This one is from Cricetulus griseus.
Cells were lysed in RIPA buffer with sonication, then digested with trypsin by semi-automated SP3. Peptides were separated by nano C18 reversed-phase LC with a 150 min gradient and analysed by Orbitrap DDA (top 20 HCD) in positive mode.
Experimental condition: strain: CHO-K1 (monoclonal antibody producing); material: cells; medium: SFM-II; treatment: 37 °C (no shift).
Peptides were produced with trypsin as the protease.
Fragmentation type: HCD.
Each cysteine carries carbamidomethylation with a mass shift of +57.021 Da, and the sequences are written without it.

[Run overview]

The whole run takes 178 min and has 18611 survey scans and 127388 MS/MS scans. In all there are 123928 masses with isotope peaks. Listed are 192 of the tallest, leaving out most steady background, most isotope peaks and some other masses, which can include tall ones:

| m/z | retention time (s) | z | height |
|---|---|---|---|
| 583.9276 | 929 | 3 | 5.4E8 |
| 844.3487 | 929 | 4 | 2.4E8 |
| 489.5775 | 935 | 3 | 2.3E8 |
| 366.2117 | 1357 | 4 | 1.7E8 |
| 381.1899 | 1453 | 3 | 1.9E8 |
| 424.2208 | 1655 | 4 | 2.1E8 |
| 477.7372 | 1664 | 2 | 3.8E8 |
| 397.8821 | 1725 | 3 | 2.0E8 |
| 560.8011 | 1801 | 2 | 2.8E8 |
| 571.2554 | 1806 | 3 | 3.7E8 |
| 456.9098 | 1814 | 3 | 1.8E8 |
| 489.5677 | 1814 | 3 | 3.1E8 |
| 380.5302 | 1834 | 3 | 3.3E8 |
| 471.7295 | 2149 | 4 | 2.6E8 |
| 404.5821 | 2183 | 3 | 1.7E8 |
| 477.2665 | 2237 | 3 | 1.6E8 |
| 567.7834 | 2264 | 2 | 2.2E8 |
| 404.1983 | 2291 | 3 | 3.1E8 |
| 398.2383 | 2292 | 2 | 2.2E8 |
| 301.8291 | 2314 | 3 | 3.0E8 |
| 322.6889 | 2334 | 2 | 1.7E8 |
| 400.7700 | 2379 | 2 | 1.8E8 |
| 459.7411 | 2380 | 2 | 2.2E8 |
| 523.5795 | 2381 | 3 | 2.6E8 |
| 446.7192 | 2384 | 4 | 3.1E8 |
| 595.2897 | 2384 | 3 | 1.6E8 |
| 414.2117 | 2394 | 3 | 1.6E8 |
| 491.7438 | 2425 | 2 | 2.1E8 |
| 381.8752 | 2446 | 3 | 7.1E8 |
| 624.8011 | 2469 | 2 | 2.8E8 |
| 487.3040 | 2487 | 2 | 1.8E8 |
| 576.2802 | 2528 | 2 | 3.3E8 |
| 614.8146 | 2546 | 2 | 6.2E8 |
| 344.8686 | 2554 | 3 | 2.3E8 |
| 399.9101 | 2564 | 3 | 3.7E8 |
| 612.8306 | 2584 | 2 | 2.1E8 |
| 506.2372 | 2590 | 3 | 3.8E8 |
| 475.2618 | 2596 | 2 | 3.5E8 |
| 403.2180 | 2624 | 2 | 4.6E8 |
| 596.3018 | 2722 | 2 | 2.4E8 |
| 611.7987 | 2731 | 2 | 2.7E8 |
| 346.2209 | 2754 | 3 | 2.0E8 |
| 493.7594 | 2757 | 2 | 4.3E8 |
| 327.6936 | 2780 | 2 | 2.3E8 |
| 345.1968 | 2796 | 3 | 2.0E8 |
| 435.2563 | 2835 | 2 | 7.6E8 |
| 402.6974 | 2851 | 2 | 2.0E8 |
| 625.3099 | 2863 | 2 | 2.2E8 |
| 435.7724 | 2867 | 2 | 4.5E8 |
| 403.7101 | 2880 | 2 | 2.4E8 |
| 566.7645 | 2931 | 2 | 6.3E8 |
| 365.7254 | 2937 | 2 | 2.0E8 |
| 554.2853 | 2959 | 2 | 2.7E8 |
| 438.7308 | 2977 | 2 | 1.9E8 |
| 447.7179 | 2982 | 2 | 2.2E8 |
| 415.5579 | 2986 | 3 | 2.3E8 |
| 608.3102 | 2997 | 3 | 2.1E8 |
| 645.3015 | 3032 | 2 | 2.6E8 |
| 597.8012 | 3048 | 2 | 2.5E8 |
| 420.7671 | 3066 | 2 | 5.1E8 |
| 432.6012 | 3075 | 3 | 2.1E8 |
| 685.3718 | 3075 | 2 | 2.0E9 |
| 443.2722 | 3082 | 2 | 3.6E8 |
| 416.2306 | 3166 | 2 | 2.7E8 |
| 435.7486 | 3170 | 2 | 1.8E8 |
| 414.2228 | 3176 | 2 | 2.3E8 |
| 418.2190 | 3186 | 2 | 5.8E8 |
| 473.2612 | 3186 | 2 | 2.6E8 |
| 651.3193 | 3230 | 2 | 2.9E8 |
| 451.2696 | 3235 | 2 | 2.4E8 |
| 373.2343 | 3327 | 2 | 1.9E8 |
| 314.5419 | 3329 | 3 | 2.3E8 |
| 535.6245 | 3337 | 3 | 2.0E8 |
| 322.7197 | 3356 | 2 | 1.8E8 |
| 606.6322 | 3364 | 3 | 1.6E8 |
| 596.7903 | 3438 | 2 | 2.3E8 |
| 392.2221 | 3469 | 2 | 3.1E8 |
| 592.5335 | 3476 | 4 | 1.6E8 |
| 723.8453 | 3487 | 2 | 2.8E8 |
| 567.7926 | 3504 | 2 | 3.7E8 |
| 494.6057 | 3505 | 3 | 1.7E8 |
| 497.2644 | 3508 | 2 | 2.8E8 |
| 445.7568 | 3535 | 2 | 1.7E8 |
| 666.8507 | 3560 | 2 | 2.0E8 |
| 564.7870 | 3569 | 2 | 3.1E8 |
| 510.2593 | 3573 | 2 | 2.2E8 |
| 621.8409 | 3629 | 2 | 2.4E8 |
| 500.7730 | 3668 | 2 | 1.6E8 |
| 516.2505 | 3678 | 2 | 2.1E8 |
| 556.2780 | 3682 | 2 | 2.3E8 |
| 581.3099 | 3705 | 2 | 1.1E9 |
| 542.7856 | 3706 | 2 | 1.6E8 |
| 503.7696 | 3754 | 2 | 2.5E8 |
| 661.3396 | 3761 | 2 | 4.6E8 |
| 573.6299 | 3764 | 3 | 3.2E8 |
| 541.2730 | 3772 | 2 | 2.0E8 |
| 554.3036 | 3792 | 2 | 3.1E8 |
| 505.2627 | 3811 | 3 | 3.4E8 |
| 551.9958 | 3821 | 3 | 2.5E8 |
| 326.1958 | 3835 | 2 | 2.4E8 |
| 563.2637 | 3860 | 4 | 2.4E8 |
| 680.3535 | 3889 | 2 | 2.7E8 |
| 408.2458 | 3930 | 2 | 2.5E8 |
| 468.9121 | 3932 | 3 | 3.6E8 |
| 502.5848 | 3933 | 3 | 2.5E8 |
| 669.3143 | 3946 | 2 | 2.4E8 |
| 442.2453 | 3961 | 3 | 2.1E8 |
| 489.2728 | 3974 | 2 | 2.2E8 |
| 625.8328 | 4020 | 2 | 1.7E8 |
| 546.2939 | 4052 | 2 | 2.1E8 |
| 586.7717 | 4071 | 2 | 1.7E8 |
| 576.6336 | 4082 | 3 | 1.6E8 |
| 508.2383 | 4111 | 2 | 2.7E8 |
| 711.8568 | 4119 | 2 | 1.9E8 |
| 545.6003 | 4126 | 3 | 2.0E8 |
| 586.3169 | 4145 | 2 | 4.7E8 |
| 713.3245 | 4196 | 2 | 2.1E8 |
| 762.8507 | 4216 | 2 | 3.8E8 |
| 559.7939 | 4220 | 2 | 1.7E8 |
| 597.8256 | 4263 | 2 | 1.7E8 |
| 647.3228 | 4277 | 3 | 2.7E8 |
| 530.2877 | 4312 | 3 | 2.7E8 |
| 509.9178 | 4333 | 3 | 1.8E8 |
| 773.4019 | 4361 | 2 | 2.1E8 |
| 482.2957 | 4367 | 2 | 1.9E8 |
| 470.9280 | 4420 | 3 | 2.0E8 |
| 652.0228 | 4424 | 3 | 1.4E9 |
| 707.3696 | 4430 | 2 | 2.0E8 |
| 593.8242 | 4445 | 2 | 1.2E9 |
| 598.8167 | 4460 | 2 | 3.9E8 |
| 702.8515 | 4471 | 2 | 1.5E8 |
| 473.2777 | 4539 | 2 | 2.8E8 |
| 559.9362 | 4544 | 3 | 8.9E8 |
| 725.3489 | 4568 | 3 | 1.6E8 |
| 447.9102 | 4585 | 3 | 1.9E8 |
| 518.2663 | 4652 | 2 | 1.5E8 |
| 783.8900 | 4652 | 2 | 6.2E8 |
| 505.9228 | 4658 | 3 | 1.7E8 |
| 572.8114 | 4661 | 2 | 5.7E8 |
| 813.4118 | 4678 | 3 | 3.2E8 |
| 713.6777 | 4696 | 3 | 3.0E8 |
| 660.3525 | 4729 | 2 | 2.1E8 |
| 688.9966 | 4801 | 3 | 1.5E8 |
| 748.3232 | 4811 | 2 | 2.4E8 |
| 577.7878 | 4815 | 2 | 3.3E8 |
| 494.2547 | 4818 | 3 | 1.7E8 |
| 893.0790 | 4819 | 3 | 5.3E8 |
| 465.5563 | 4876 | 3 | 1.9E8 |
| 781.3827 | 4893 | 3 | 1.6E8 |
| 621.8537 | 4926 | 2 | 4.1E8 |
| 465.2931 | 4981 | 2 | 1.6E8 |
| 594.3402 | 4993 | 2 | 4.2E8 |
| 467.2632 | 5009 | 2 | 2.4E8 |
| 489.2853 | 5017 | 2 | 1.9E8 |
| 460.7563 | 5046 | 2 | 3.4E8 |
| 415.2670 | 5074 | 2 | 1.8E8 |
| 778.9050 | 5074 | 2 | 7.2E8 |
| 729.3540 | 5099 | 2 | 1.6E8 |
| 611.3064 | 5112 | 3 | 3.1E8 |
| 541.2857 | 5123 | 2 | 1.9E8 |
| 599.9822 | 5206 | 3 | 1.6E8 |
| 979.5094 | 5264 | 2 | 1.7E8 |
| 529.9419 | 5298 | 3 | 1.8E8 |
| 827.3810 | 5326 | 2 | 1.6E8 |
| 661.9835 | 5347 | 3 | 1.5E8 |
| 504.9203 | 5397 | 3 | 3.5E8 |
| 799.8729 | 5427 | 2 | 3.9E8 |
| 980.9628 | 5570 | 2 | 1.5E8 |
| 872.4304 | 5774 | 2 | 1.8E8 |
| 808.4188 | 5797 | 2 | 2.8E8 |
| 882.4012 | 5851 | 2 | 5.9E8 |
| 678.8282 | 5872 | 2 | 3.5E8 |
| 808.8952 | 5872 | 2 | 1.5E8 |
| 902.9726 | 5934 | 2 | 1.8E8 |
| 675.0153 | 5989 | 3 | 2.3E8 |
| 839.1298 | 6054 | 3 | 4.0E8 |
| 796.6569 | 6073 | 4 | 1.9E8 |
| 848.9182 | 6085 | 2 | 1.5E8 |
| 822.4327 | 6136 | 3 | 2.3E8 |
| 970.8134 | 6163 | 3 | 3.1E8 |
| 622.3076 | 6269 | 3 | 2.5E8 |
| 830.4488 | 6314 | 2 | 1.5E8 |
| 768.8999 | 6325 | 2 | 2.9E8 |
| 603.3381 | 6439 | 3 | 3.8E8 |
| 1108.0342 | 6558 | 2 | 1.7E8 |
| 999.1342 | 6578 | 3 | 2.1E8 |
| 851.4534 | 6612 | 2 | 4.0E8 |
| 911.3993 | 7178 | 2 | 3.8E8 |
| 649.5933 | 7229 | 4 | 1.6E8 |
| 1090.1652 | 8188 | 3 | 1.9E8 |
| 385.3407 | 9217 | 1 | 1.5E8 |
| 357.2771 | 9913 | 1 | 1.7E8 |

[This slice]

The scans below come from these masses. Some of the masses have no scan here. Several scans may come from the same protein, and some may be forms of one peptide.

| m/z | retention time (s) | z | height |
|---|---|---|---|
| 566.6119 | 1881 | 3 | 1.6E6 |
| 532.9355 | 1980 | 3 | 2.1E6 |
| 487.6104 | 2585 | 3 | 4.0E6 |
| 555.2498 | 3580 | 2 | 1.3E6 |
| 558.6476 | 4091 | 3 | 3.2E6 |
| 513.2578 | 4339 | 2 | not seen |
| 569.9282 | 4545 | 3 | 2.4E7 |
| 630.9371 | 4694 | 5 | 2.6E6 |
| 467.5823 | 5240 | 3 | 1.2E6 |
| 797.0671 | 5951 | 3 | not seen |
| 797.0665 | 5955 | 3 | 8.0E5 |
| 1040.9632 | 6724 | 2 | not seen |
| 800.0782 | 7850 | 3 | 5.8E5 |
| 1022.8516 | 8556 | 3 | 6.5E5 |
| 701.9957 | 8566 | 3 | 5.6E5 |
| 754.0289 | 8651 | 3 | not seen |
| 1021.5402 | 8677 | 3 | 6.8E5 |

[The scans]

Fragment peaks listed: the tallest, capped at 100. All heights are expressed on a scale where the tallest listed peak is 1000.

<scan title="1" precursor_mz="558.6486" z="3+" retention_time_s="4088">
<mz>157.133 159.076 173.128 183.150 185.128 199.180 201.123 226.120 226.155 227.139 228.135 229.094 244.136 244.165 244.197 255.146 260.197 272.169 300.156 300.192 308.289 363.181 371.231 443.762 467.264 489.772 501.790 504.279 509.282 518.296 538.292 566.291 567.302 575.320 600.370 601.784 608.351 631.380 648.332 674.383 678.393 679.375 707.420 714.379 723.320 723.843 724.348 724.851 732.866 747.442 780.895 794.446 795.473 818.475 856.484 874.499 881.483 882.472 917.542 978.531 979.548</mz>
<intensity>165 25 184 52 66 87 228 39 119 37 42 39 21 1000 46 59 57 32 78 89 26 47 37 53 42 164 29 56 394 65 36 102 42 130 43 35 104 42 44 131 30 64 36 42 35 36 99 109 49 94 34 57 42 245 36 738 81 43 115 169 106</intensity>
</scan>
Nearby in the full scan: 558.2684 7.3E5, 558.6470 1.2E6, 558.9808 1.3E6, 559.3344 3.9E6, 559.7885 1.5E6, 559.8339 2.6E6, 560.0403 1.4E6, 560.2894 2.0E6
What each peak is: 509.28 -> y5+, 255.15 -> y5++, 608.35 -> y6+ +V, 707.42 -> y7+ +V, 794.45 -> y8+ +S, 881.48 -> y9+ +S, 978.53 -> y10+ +P, 489.77 -> y10++, 185.13 -> b2+ +LA, 201.12 -> y2-NH3+, 566.29 -> b7-NH3+, 678.39 -> b8-H2O+, 679.38 -> b8-NH3+, 157.13 -> a2+, 228.14 -> int. GGL, 229.09 -> int. NGG
Ranking: {"LANGGLGLPSSVVPGHAK": "90%"}
Protein: non-specific serine/threonine protein kinase (Stk10, A0A9J7GAF4)
Looks chimeric with: SLVAFLKDPK/2 at m/z 559.33, with 244.17 -> y2+, 300.19 -> b3+, 371.23 -> b4+, 518.30 -> b5+, 600.37 -> y5+, 631.38 -> b6+, 747.44 -> y6+, 818.48 -> y7+, 874.50 -> b8+, 917.54 -> y8+

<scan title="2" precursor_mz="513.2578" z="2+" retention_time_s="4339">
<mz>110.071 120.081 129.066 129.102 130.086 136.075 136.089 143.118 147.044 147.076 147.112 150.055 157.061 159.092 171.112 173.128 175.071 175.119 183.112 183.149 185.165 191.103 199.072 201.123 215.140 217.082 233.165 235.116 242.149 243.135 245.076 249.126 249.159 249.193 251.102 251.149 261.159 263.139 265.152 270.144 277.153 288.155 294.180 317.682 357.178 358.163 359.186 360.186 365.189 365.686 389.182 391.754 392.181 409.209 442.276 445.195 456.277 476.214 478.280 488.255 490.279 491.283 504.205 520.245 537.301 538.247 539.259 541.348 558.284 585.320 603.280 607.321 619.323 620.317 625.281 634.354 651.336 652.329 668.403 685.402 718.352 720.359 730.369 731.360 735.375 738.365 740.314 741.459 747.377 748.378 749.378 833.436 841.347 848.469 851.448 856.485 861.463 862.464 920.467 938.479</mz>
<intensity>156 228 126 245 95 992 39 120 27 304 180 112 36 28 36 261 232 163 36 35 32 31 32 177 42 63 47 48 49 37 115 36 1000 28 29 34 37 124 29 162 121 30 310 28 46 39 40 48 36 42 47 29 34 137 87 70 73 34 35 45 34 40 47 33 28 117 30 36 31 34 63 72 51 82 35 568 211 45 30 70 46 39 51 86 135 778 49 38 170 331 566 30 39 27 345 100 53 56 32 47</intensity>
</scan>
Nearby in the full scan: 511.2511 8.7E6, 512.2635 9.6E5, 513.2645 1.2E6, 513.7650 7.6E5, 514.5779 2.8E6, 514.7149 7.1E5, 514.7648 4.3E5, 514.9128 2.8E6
What each peak is: 147.11 -> y1+ +K, 294.18 -> y2+ +F, 409.21 -> y3+ +D, 538.25 -> y4+ +E, 651.34 -> y5+ +L, 738.37 -> y6+ +S, 851.45 -> y7+ +L, 938.48 -> y8+ +S, 175.07 -> b2+ +SS, 288.16 -> b3+ +L, 129.10 -> y1-H2O+, 130.09 -> y1-NH3+, 277.15 -> y2-NH3+, 392.18 -> y3-NH3+, 720.36 -> y6-H2O+, 833.44 -> y7-H2O+, 920.47 -> y8-H2O+, 157.06 -> b2-H2O+, 270.14 -> b3-H2O+, 357.18 -> b4-H2O+, 147.08 -> a2+, 445.20 -> int. SLED, 120.08 -> imm. F
Ranking: {"SSLSLEDFK": "99%"}
Protein: Serine/threonine-protein kinase N1 (Pkn1, A0A9J7JIW6)
Looks chimeric with: YIDPSGFVK/2 at m/z 513.27, with 537.30 -> y5+, 634.35 -> y6+, 749.38 -> y7+, 862.46 -> y8+

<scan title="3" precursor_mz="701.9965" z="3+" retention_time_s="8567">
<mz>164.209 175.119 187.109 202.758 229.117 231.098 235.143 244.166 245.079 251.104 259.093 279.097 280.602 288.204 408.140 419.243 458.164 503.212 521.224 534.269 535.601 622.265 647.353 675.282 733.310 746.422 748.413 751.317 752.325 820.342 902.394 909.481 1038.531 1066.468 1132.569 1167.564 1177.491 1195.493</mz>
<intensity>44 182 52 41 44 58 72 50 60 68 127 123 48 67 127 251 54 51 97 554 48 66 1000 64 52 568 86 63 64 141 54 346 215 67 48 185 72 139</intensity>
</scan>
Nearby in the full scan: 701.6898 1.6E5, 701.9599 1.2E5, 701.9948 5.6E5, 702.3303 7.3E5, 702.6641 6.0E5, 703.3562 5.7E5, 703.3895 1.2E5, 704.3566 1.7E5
What each peak is: 175.12 -> y1+ +R, 288.20 -> y2+ +L, 419.24 -> y3+ +M, 534.27 -> y4+ +D, 647.35 -> y5+ +L, 746.42 -> y6+ +V, 909.48 -> y7+ +Y, 1038.53 -> y8+ +E, 1167.56 -> y9+ +E, 279.10 -> b2+ +YD, 408.14 -> b3+ +E, 521.22 -> b4+ +L, 622.27 -> b5+ +T, 751.32 -> b6+ +E, 1066.47 -> b9+ +SVE, 1195.49 -> b10+ +E, 503.21 -> b4-H2O+, 733.31 -> b6-H2O+, 820.34 -> b7-H2O+, 1177.49 -> b10-H2O+, 251.10 -> a2+, 187.11 -> int. SV, 229.12 -> int. VE, 231.10 -> int. TE, 259.09 -> int. EE
Ranking: {"YDELTESVEEYVLDMLR": "99%"}
Protein: Integrator complex subunit 1 (H671_4g13127, A0A061I5S7)

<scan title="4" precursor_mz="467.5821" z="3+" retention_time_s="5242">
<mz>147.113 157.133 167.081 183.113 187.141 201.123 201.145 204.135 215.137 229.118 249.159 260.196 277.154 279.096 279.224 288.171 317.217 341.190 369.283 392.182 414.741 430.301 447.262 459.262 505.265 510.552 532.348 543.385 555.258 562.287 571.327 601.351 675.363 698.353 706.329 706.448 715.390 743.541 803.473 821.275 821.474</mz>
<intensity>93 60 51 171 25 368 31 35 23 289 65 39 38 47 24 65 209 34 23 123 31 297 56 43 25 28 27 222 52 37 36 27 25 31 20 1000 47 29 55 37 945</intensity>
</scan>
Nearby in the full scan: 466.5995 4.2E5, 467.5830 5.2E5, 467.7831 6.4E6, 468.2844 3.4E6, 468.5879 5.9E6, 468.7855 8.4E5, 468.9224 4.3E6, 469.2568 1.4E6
What each peak is: 147.11 -> y1+ +K, 204.14 -> y2+ +G, 341.19 -> y3+ +H, 601.35 -> y5+ +FL, 715.39 -> y6+ +N, 414.74 -> y7++ +L, 571.33 -> y10++ +LEA, 698.35 -> y6-NH3+, 555.26 -> b5-H2O+
Ranking: {"QMLEALNFLHGK": "90%"}
Protein: non-specific serine/threonine protein kinase (Stk10, A0A9J7GAF4)
Looks chimeric with: LDYILGLK/2 at m/z 467.78, with 229.12 -> b2+, 260.20 -> y2+, 317.22 -> y3+, 392.18 -> b3+, 430.30 -> y4+, 505.27 -> b4+, 543.39 -> y5+, 706.45 -> y6+, 821.47 -> y7+

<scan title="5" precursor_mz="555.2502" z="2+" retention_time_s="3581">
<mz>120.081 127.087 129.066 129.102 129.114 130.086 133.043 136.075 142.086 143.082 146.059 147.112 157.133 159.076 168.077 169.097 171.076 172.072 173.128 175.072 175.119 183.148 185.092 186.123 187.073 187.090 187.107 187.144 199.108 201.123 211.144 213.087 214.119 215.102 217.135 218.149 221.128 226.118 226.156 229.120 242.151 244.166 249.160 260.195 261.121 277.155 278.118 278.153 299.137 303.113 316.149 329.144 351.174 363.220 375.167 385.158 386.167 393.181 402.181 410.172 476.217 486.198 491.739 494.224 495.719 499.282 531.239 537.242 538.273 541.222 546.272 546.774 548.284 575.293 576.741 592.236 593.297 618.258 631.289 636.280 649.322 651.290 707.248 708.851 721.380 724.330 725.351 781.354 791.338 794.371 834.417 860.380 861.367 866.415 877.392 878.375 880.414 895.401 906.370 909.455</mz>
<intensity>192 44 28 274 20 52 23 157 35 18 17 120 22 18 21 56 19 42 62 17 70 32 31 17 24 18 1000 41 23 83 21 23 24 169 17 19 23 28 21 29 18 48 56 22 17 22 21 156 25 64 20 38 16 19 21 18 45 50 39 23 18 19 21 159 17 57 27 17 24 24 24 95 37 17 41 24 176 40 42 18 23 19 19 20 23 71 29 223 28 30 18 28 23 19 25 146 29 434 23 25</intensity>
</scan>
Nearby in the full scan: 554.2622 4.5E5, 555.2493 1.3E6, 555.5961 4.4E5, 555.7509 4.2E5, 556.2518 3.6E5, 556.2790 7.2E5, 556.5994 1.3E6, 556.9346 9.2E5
What each peak is: 147.11 -> y1+ +K, 278.15 -> y2+ +M, 393.18 -> y3+ +D, 494.22 -> y4+ +T, 593.30 -> y5+ +V, 724.33 -> y6+ +M, 781.35 -> y7+ +G, 895.40 -> y8+ +N, 215.10 -> b2+ +DV, 329.14 -> b3+ +N, 386.17 -> b4+ +G, 129.10 -> y1-H2O+, 130.09 -> y1-NH3+, 375.17 -> y3-H2O+, 476.22 -> y4-H2O+, 575.29 -> y5-H2O+, 877.39 -> y8-H2O+, 878.38 -> y8-NH3+, 187.11 -> a2+, 172.07 -> int. NG, 173.13 -> int. VT-CO, 186.12 -> int. VN-CO, 201.12 -> int. VT, 214.12 -> int. VN, 303.11 -> int. NGM, 316.15 -> int. VTD, 402.18 -> int. VNGM
Ranking: {"DVNGMVTDMK": "99%"}
Protein: Nuclear pore complex protein Nup214 (Nup214, A0A9J7JWP6)

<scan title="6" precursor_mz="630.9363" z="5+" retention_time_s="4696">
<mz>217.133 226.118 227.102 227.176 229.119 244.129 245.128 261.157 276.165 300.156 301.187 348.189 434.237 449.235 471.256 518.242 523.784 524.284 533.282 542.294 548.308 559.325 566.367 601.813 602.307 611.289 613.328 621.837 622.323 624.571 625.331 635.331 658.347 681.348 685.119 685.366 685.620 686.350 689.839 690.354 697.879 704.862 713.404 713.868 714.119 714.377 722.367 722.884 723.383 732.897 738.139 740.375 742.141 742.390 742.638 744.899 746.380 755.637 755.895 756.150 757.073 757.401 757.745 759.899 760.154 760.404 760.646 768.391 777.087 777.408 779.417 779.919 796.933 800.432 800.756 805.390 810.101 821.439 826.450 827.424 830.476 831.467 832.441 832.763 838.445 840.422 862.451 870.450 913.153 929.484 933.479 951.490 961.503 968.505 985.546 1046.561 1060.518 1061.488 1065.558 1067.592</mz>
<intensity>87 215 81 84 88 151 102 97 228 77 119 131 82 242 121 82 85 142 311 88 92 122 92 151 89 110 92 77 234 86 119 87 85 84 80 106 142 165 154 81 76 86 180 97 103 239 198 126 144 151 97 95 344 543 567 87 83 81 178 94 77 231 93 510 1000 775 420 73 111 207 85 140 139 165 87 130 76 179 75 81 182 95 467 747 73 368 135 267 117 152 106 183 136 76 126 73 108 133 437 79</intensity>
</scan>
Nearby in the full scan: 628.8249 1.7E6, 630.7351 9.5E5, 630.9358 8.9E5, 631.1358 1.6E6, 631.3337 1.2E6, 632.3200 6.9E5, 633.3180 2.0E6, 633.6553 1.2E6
What each peak is: 261.16 -> y2+ +NK, 348.19 -> y3+ +S, 449.24 -> y4+ +T, 548.31 -> y5+ +V, 635.33 -> y6+ +S, 722.37 -> y7+ +S, 821.44 -> y8+ +V, 968.51 -> y9+ +F, 1065.56 -> y10+ +P, 533.28 -> y10++, 601.81 -> y11++ +H, 722.88 -> y13++ +LE, 779.42 -> y14++ +L, 723.38 -> y20+++, 757.07 -> y21+++ +T, 832.44 -> y23+++ +PE, 870.45 -> y24+++ +N, 913.15 -> y25+++ +K, 951.49 -> y26+++ +D, 732.90 -> b14++, 796.93 -> b15++ +Q, 777.09 -> b21+++, 810.10 -> b22+++ +V, 244.13 -> y2-NH3+, 524.28 -> y10-H2O++, 713.87 -> y13-H2O++, 300.16 -> int. ALD, 471.26 -> int. LDKN, 757.40 -> y21+++ isotope, 779.92 -> y14++ isotope
Ranking: {"IALDKNPETRPSAAQLLEHPFVSSVTSNK at M+1": "98%"}
Protein: non-specific serine/threonine protein kinase (Stk10, A0A9J7GAF4)

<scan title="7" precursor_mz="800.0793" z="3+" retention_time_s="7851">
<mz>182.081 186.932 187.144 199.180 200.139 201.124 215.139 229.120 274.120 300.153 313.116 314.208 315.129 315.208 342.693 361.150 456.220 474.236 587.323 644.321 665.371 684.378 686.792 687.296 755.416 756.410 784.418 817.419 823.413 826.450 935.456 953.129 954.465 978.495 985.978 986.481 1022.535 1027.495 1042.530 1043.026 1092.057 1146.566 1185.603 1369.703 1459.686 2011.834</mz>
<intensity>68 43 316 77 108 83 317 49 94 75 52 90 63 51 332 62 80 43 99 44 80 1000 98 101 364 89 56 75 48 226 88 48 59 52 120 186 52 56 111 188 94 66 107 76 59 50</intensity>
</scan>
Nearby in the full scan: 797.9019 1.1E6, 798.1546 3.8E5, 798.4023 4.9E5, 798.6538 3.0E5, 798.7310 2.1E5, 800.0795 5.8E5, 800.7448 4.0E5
What each peak is: 684.38 -> y6+, 342.69 -> y6++, 755.42 -> y7+ +A, 826.45 -> y8+ +A, 274.12 -> b2+ +SW, 361.15 -> b3+ +S, 474.24 -> b4+ +L, 587.32 -> b5+ +L, 1459.69 -> b14+, 456.22 -> b4-H2O+, 201.12 -> int. SL, 229.12 -> int. DL, 300.15 -> int. ADL, 314.21 -> int. SLL, 315.13 -> int. AGAD
Ranking: {"SWSLLEQMGLAGADLAAPGVQQR": "90%"}
Protein: Serine/threonine-protein kinase N1 (Pkn1, A0A9J7JIW6)

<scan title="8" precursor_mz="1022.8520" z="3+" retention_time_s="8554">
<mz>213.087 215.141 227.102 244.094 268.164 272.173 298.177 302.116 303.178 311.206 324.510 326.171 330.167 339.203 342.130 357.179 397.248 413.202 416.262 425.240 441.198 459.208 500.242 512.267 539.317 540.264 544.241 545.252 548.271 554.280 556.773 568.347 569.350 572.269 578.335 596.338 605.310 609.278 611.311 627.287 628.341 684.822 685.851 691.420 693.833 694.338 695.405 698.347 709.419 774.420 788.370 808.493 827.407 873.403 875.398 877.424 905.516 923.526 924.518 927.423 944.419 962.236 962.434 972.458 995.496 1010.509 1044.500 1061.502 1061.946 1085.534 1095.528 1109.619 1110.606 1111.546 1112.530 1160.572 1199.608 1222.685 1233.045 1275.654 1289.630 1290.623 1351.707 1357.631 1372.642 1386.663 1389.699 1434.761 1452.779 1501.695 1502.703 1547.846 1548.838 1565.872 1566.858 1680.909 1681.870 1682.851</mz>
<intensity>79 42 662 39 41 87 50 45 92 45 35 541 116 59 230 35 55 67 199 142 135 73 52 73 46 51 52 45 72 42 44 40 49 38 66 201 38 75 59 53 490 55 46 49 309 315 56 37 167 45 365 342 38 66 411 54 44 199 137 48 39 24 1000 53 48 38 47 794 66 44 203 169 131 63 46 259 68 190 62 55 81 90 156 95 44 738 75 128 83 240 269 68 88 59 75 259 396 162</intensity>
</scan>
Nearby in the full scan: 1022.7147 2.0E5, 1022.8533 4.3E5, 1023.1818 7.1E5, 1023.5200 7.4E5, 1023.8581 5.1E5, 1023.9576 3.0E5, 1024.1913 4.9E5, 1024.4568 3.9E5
What each peak is: 303.18 -> y2+ +QR, 416.26 -> y3+ +L, 628.34 -> y5+ +PD, 788.37 -> y6+ +C, 875.40 -> y7+ +S, 962.43 -> y8+ +S, 1061.50 -> y9+ +V, 1160.57 -> y10+ +V, 1289.63 -> y11+ +E, 1386.66 -> y12+ +P, 693.83 -> y12++, 1501.70 -> y13+ +D, 268.16 -> b3+ +LGP, 339.20 -> b4+ +A, 596.34 -> b7+ +SGL, 709.42 -> b8+ +L, 808.49 -> b9+ +V, 923.53 -> b10+ +D, 1109.62 -> b11+ +W, 1222.69 -> b12+ +L, 1351.71 -> b13+ +E, 1452.78 -> b14+ +T, 1565.87 -> b15+ +L, 1680.91 -> b16+ +D, 611.31 -> y5-NH3+, 944.42 -> y8-H2O+, 572.27 -> y10-NH3++, 684.82 -> y12-H2O++, 578.34 -> b7-H2O+, 691.42 -> b8-H2O+, 905.52 -> b10-H2O+, 1434.76 -> b14-H2O+, 1547.85 -> b15-H2O+, 311.21 -> a4+, 568.35 -> a7+, 213.09 -> int. DP, 215.14 -> int. TL, 227.10 -> int. PE, 326.17 -> int. LDP, 330.17 -> int. TLD, 342.13 -> int. DPE, 357.18 -> int. DLQ, 425.24 -> int. PEVV, 441.20 -> int. DPEV, 459.21 -> int. ETLD, 539.32 -> int. PASGLL, 544.24 -> int. DWLE, 694.34 -> y12++ isotope, 1290.62 -> y11+ isotope, 1502.70 -> y13+ isotope, 1548.84 -> b15-H2O+ isotope
Ranking: {"LGPASGLLVDWLETLDPEVVSSCPDLQR": "99%"}
Protein: Integrator complex subunit 1 (H671_4g13127, A0A061I5S7)

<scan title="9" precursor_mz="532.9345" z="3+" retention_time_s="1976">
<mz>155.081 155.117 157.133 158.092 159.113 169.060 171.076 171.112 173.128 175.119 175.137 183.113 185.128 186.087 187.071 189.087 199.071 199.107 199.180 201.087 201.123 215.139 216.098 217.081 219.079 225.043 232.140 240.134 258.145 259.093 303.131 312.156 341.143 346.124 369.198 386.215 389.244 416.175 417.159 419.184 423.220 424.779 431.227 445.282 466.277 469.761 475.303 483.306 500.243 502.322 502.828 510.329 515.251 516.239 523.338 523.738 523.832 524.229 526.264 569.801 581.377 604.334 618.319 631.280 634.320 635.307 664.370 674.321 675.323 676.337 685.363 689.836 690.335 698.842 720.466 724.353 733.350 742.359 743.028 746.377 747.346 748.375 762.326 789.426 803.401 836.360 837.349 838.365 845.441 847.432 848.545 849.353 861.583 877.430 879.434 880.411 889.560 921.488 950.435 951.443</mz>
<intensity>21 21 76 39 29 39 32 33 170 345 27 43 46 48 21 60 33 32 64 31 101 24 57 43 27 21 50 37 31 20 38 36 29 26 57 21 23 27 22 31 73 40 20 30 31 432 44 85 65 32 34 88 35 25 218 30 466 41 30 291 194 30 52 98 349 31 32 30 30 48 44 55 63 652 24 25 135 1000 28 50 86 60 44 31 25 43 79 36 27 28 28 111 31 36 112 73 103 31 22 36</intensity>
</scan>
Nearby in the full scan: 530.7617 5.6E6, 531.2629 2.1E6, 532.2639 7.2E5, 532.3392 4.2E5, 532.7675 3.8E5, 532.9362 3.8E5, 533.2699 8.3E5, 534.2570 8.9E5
What each peak is: 175.12 -> y1+ +R, 386.22 -> y3+ +PN, 685.36 -> y6+ +PTT, 469.76 -> y8++ +PR, 569.80 -> y10++ +AE, 634.32 -> y11++ +E, 423.22 -> y11+++, 698.84 -> y12++ +E, 742.36 -> y13++ +S, 201.12 -> b2+ +LS, 158.09 -> y1-NH3+, 921.49 -> y8-NH3+, 689.84 -> y12-H2O++, 690.34 -> y12-NH3++, 733.35 -> y13-H2O++, 183.11 -> b2-H2O+, 312.16 -> b3-H2O+, 173.13 -> a2+, 171.11 -> int. PT-CO, 189.09 -> int. SE-CO, 199.07 -> int. SE-H2O, 199.11 -> int. PT, 201.09 -> int. EA, 217.08 -> int. SE, 259.09 -> int. EE, 346.12 -> int. SEE, 417.16 -> int. SEEA
Ranking: {"LSEEAEPRPTTPNR": "99%"}
Protein: non-specific serine/threonine protein kinase (Stk10, A0A9J7GAF4)

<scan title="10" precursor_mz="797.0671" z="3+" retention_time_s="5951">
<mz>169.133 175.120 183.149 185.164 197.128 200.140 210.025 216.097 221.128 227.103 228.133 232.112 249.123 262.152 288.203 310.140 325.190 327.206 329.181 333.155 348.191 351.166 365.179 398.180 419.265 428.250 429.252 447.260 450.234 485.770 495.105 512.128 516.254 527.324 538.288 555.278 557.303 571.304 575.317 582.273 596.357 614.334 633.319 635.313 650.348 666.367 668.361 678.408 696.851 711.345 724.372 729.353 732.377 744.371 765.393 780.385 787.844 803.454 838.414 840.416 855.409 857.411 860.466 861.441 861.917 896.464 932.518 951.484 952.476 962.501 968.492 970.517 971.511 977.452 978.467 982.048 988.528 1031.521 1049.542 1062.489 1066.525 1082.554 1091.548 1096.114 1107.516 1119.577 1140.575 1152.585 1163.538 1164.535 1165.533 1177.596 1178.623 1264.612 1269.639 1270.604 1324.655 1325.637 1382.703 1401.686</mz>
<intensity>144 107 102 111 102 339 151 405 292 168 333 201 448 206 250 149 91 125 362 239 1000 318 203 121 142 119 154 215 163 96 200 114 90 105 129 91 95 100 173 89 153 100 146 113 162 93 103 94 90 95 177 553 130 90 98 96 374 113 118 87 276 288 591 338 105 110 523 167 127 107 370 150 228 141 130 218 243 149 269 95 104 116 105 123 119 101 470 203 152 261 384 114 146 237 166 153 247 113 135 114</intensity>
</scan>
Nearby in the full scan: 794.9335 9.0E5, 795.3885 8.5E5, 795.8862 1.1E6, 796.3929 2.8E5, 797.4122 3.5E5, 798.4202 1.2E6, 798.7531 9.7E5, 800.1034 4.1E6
What each peak is: 175.12 -> y1+ +R, 262.15 -> y2+ +S, 729.35 -> y7+, 365.18 -> y7++, 857.41 -> y9+ +GA, 1140.58 -> y12+ +PSV, 1324.66 -> y14+ +PS, 968.49 -> y19++, 228.13 -> b2+ +NL, 325.19 -> b3+ +P, 555.28 -> b5+ +ET, 668.36 -> b6+ +I, 951.48 -> b8+ +PW, 711.35 -> y7-H2O+, 650.35 -> b6-H2O+, 200.14 -> a2+
Ranking: {"NLPETIPWNPSPSVGAPGTPDSR": "90%"}
Protein: Serine/threonine-protein kinase N1 (Pkn1, A0A9J7JIW6)

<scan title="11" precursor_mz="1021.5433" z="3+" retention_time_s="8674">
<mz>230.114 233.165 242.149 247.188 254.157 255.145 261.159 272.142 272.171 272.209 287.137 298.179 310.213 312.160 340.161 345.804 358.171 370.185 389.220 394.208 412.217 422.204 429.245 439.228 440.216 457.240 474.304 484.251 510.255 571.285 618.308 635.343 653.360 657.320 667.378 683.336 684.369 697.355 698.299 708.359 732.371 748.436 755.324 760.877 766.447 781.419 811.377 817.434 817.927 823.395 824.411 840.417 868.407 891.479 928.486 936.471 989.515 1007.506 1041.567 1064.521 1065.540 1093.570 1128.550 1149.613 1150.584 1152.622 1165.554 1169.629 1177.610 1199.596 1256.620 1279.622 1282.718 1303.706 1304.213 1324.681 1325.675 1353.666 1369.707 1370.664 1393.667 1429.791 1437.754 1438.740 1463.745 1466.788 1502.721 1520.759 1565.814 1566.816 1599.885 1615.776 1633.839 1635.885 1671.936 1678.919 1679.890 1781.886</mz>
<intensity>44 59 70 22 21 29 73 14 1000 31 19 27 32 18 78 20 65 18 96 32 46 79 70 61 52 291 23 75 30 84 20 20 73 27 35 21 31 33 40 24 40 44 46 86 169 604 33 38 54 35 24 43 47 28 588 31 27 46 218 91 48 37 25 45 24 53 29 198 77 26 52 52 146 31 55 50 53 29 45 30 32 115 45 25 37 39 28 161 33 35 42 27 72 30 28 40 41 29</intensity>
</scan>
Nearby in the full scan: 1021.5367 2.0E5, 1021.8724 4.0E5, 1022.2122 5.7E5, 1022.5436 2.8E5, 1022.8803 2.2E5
What each peak is: 272.17 -> y2+ +PR, 484.25 -> y4+ +PD, 571.29 -> y5+ +S, 684.37 -> y6+ +L, 781.42 -> y7+ +P, 928.49 -> y8+ +F, 1041.57 -> y9+ +I, 1169.63 -> y10+ +Q, 1282.72 -> y11+ +L, 1429.79 -> y12+ +F, 1599.89 -> y14+ +GI, 1303.71 -> y24++, 230.11 -> b3+ +AGT, 358.17 -> b4+ +Q, 457.24 -> b5+ +V, 653.36 -> b7+ +PV, 766.45 -> b8+ +L, 1279.62 -> b13+, 1463.75 -> b15+ +LA, 1520.76 -> b16+ +G, 1633.84 -> b17+ +I, 255.15 -> y2-NH3+, 340.16 -> b4-H2O+, 439.23 -> b5-H2O+, 440.22 -> b5-NH3+, 635.34 -> b7-H2O+, 748.44 -> b8-H2O+, 429.25 -> a5+, 233.17 -> int. IF-CO, 242.15 -> int. LQ, 261.16 -> int. IF, 287.14 -> int. GTQ, 298.18 -> int. PLS, 310.21 -> int. PVL, 389.22 -> int. FLQ, 510.26 -> int. PLSPD, 1304.21 -> y24++ isotope
Ranking: {"AGTQVPVLGPEDDLAGIFLQIFPLSPDPR": "99%"}
Protein: Integrator complex subunit 1 (H671_4g13127, A0A061I5S7)

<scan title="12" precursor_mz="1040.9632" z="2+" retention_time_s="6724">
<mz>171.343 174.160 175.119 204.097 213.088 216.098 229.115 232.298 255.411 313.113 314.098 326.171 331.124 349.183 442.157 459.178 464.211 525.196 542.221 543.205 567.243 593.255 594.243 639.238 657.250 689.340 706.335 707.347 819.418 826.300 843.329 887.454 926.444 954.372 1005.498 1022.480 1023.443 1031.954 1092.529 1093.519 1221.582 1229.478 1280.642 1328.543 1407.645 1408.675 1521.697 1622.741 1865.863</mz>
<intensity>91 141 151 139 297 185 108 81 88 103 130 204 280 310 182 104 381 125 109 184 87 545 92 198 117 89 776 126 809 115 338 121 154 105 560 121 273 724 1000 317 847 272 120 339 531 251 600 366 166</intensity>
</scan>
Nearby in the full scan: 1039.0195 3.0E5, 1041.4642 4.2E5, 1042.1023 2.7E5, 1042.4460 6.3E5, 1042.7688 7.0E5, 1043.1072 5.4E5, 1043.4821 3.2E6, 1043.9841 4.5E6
What each peak is: 175.12 -> y1+ +R, 349.18 -> y3+ +SS, 464.21 -> y4+ +D, 593.26 -> y5+ +E, 706.34 -> y6+ +L, 819.42 -> y7+ +L, 1005.50 -> y8+ +W, 1092.53 -> y9+ +S, 1221.58 -> y10+ +E, 1407.65 -> y11+ +W, 1521.70 -> y12+ +N, 1622.74 -> y13+ +T, 216.10 -> b2+ +QS, 331.12 -> b3+ +D, 459.18 -> b4+ +Q, 313.11 -> b3-H2O+, 314.10 -> b3-NH3+, 442.16 -> b4-NH3+, 542.22 -> b5-H2O+, 543.21 -> b5-NH3+, 657.25 -> b6-NH3+, 843.33 -> b7-NH3+, 1031.95 -> precursor-H2O++
Ranking: {"QSDQTNWESWLLEDSSR": "99%"}
Protein: Nuclear pore complex protein Nup214 (Nup214, A0A9J7JWP6)

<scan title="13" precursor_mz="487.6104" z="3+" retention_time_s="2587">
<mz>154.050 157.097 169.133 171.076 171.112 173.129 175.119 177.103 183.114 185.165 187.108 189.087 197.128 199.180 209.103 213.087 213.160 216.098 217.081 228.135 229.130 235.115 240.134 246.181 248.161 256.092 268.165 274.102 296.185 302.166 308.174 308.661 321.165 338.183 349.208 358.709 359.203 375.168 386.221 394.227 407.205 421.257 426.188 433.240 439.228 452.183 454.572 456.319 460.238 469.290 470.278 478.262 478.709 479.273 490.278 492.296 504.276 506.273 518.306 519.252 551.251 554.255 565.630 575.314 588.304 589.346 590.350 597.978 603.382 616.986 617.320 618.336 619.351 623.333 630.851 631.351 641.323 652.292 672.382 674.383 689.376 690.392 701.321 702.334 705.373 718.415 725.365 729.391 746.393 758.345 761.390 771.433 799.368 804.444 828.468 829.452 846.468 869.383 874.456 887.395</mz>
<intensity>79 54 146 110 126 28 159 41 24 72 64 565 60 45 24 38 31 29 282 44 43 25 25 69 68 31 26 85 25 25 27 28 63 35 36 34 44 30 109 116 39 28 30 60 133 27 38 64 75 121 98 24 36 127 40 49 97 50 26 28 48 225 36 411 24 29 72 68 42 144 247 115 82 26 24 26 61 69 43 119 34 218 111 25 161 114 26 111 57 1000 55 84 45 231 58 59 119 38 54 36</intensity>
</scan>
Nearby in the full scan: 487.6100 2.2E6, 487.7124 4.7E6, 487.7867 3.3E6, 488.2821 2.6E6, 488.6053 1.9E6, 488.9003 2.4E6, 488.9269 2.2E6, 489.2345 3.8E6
What each peak is: 433.24 -> y4+, 504.28 -> y5+ +A, 575.31 -> y6+ +A, 674.38 -> y7+ +V, 771.43 -> y8+ +P, 386.22 -> y8++, 407.21 -> b4+, 506.27 -> b5+ +V, 619.35 -> b6+ +L, 690.39 -> b7+ +A, 394.23 -> b8++ +P, 479.27 -> b10++ +VA, 672.38 -> b7-H2O+, 470.28 -> b10-H2O++, 171.11 -> a2+, 308.17 -> a3+, 268.17 -> int. APV, 421.26 -> int. HAVL, 518.31 -> int. PHAVL, 589.35 -> int. PHAVLA
Ranking: {"TPHAVLAPVAASQAK": "99%"}
Protein: Nuclear pore complex protein Nup214 (Nup214, A0A9J7JWP6)
Looks chimeric with: SEGFDTYR/2 at m/z 487.71, with 175.12 -> y1+, 217.08 -> b2+, 274.10 -> b3+, 338.18 -> y2+, 439.23 -> y3+, 554.26 -> y4+, 701.32 -> y5+, 758.35 -> y6+

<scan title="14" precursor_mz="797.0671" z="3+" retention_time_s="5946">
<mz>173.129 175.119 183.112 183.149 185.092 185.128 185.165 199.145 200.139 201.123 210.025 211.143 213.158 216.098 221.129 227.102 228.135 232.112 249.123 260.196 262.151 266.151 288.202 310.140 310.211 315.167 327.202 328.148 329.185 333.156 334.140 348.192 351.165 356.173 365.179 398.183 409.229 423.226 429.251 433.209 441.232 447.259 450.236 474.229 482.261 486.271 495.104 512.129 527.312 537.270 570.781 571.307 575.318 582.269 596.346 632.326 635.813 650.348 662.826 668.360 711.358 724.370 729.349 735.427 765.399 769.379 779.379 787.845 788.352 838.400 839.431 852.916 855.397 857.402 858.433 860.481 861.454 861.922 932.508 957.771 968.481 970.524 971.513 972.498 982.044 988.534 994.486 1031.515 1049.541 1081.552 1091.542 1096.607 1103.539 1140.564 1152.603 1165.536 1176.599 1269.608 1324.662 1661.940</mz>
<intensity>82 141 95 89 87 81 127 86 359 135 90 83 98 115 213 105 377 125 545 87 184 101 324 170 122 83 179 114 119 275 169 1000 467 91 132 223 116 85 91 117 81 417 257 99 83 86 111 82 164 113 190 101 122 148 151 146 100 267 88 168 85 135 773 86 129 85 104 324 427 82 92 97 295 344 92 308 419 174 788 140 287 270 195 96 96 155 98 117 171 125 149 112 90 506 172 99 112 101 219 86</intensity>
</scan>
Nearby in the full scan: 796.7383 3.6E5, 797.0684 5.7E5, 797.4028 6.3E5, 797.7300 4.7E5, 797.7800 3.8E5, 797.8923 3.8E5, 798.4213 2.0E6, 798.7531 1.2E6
The same precursor as scan 10 and at about the same time. Recurring here: that scan's y1+, y2+, y7+, y7++, y9+, y12+, y14+ and y19++.
What each peak is: 175.12 -> y1+ +R, 262.15 -> y2+ +S, 474.23 -> y4+ +PD, 729.35 -> y7+ +PGT, 365.18 -> y7++, 857.40 -> y9+ +GA, 1140.56 -> y12+ +PSV, 570.78 -> y12++, 1324.66 -> y14+ +PS, 662.83 -> y14++, 968.48 -> y19++, 228.14 -> b2+ +NL, 668.36 -> b6+, 356.17 -> y7-H2O++, 537.27 -> b5-H2O+, 650.35 -> b6-H2O+, 200.14 -> a2+, 310.14 -> int. PET-H2O, 315.17 -> int. SVGA, 328.15 -> int. PET, 398.18 -> int. PWN, 441.23 -> int. LPET, 582.27 -> int. PWNPS, 724.37 -> int. PETIPW
Ranking: {"NLPETIPWNPSPSVGAPGTPDSR": "90%"}
Protein: Serine/threonine-protein kinase N1 (Pkn1, A0A9J7JIW6)

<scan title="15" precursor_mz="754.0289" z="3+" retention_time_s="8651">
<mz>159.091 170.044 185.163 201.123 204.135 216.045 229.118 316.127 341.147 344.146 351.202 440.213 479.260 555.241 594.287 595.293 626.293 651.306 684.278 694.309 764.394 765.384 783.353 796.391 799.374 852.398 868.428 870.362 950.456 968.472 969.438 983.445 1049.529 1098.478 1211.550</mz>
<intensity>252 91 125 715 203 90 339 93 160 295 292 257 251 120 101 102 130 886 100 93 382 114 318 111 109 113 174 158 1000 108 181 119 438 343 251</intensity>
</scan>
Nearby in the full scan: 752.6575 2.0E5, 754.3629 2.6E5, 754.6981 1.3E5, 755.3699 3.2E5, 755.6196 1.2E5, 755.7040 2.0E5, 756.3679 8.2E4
What each peak is: 204.14 -> y2+ +GK, 351.20 -> y3+ +F, 479.26 -> y5+ +GA, 594.29 -> y6+ +D, 651.31 -> y7+ +G, 764.39 -> y8+ +L, 950.46 -> y10+ +GE, 1049.53 -> y11+ +V, 229.12 -> b2+ +DL, 344.15 -> b3+ +D, 555.24 -> b5+ +PN, 684.28 -> b6+ +E, 783.35 -> b7+ +V, 969.44 -> b8+ +W, 1098.48 -> b9+ +E, 1211.55 -> b10+ +I, 201.12 -> a2+, 316.13 -> int. WE, 341.15 -> int. PNE, 440.21 -> int. LDPN, 626.29 -> int. PNEVW, 159.09 -> imm. W
Ranking: {"DLDPNEVWEIVGELGDGAFGK": "99%"}
Protein: non-specific serine/threonine protein kinase (Stk10, A0A9J7GAF4)

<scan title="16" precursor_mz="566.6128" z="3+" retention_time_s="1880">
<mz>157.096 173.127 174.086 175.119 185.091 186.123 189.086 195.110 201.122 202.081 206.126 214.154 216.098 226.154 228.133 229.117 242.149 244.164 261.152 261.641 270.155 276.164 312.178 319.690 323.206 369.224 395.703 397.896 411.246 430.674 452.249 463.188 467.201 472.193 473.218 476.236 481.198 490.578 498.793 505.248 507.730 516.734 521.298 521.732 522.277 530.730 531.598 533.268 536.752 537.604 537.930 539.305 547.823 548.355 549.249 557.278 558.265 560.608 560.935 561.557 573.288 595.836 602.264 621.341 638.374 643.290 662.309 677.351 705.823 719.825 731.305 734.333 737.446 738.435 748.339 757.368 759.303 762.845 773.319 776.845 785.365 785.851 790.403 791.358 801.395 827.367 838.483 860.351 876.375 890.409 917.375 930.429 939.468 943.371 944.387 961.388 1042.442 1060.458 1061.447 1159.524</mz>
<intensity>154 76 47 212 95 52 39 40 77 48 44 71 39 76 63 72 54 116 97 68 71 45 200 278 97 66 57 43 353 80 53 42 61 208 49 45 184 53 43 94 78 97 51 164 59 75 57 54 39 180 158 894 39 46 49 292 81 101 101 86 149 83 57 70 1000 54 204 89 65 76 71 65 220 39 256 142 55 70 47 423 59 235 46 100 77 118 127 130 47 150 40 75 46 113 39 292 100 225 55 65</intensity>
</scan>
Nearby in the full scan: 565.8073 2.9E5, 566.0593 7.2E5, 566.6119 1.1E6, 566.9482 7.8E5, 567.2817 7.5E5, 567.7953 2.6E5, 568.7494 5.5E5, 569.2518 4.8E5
What each peak is: 175.12 -> y1+ +R, 312.18 -> y2+ +H, 411.25 -> y3+ +V, 206.13 -> y3++, 539.31 -> y4+ +Q, 270.16 -> y4++, 638.37 -> y5+ +V, 319.69 -> y5++, 737.45 -> y6+ +V, 369.22 -> y6++, 838.48 -> y7+ +T, 677.35 -> y11++, 757.37 -> y12++ +C, 505.25 -> y12+++, 537.60 -> y13+++ +P, 185.09 -> b2+ +SP, 473.22 -> b4+ +CK, 602.26 -> b5+ +E, 731.31 -> b6+ +E, 860.35 -> b7+ +E, 430.67 -> b7++, 961.39 -> b8+ +T, 481.20 -> b8++, 1060.46 -> b9+ +V, 530.73 -> b9++, 1159.52 -> b10+ +V, 522.28 -> y4-NH3+, 261.64 -> y4-NH3++, 621.34 -> y5-NH3+, 943.37 -> b8-H2O+, 472.19 -> b8-H2O++, 1042.44 -> b9-H2O+, 521.73 -> b9-H2O++, 157.10 -> a2+, 560.61 -> precursor-H2O+++, 560.94 -> precursor-NH3+++, 173.13 -> int. TV-CO, 201.12 -> int. TV, 228.13 -> int. VQ
Ranking: {"SPCKEEETVVQVHR": "99%"}
Protein: Nuclear pore complex protein Nup214 (Nup214, A0A9J7JWP6)

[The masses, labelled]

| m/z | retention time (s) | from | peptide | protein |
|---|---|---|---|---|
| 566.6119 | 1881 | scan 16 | SPCKEEETVVQVHR | Nup214 |
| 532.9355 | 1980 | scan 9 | LSEEAEPRPTTPNR | Stk10 |
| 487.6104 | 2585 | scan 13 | TPHAVLAPVAASQAK | Nup214 |
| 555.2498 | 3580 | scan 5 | DVNGMVTDMK | Nup214 |
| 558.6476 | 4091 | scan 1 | LANGGLGLPSSVVPGHAK | Stk10 |
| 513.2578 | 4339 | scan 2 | SSLSLEDFK | Pkn1 |
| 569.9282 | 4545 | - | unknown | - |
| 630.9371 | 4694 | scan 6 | IALDKNPETRPSAAQLLEHPFVSSVTSNK at M+1 | Stk10 |
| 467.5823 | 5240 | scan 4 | QMLEALNFLHGK | Stk10 |
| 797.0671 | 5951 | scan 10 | NLPETIPWNPSPSVGAPGTPDSR | Pkn1 |
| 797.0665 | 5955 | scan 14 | NLPETIPWNPSPSVGAPGTPDSR | Pkn1 |
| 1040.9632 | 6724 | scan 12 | QSDQTNWESWLLEDSSR | Nup214 |
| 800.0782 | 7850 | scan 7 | SWSLLEQMGLAGADLAAPGVQQR | Pkn1 |
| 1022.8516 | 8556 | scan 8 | LGPASGLLVDWLETLDPEVVSSCPDLQR | Integrator complex subunit 1 (A0A061I5S7) |
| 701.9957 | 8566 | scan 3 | YDELTESVEEYVLDMLR | Integrator complex subunit 1 (A0A061I5S7) |
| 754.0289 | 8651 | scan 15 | DLDPNEVWEIVGELGDGAFGK | Stk10 |
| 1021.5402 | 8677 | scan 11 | AGTQVPVLGPEDDLAGIFLQIFPLSPDPR | Integrator complex subunit 1 (A0A061I5S7) |

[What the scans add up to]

- Scans 1, 4, 6, 9 and 15: 5 peptides of non-specific serine/threonine protein kinase (Stk10, A0A9J7GAF4). These scans cover residues 29-49, 140-151, 273-301, 468-485 and 944-957 of its 970 residues.
- Scans 2, 7, 10 and 14: 3 peptides of Serine/threonine-protein kinase N1 (Pkn1, A0A9J7JIW6). These scans cover residues 12-34, 335-357 and 609-617 of its 967 residues.
- Scans 3, 8 and 11: 3 peptides of Integrator complex subunit 1 (H671_4g13127, A0A061I5S7). These scans cover residues 318-334, 1350-1378 and 1623-1650 of its 2236 residues.
- Scans 5, 12, 13 and 16: 4 peptides of Nuclear pore complex protein Nup214 (Nup214, A0A9J7JWP6). These scans cover residues 147-156, 332-348, 995-1008 and 1144-1158 of its 2079 residues.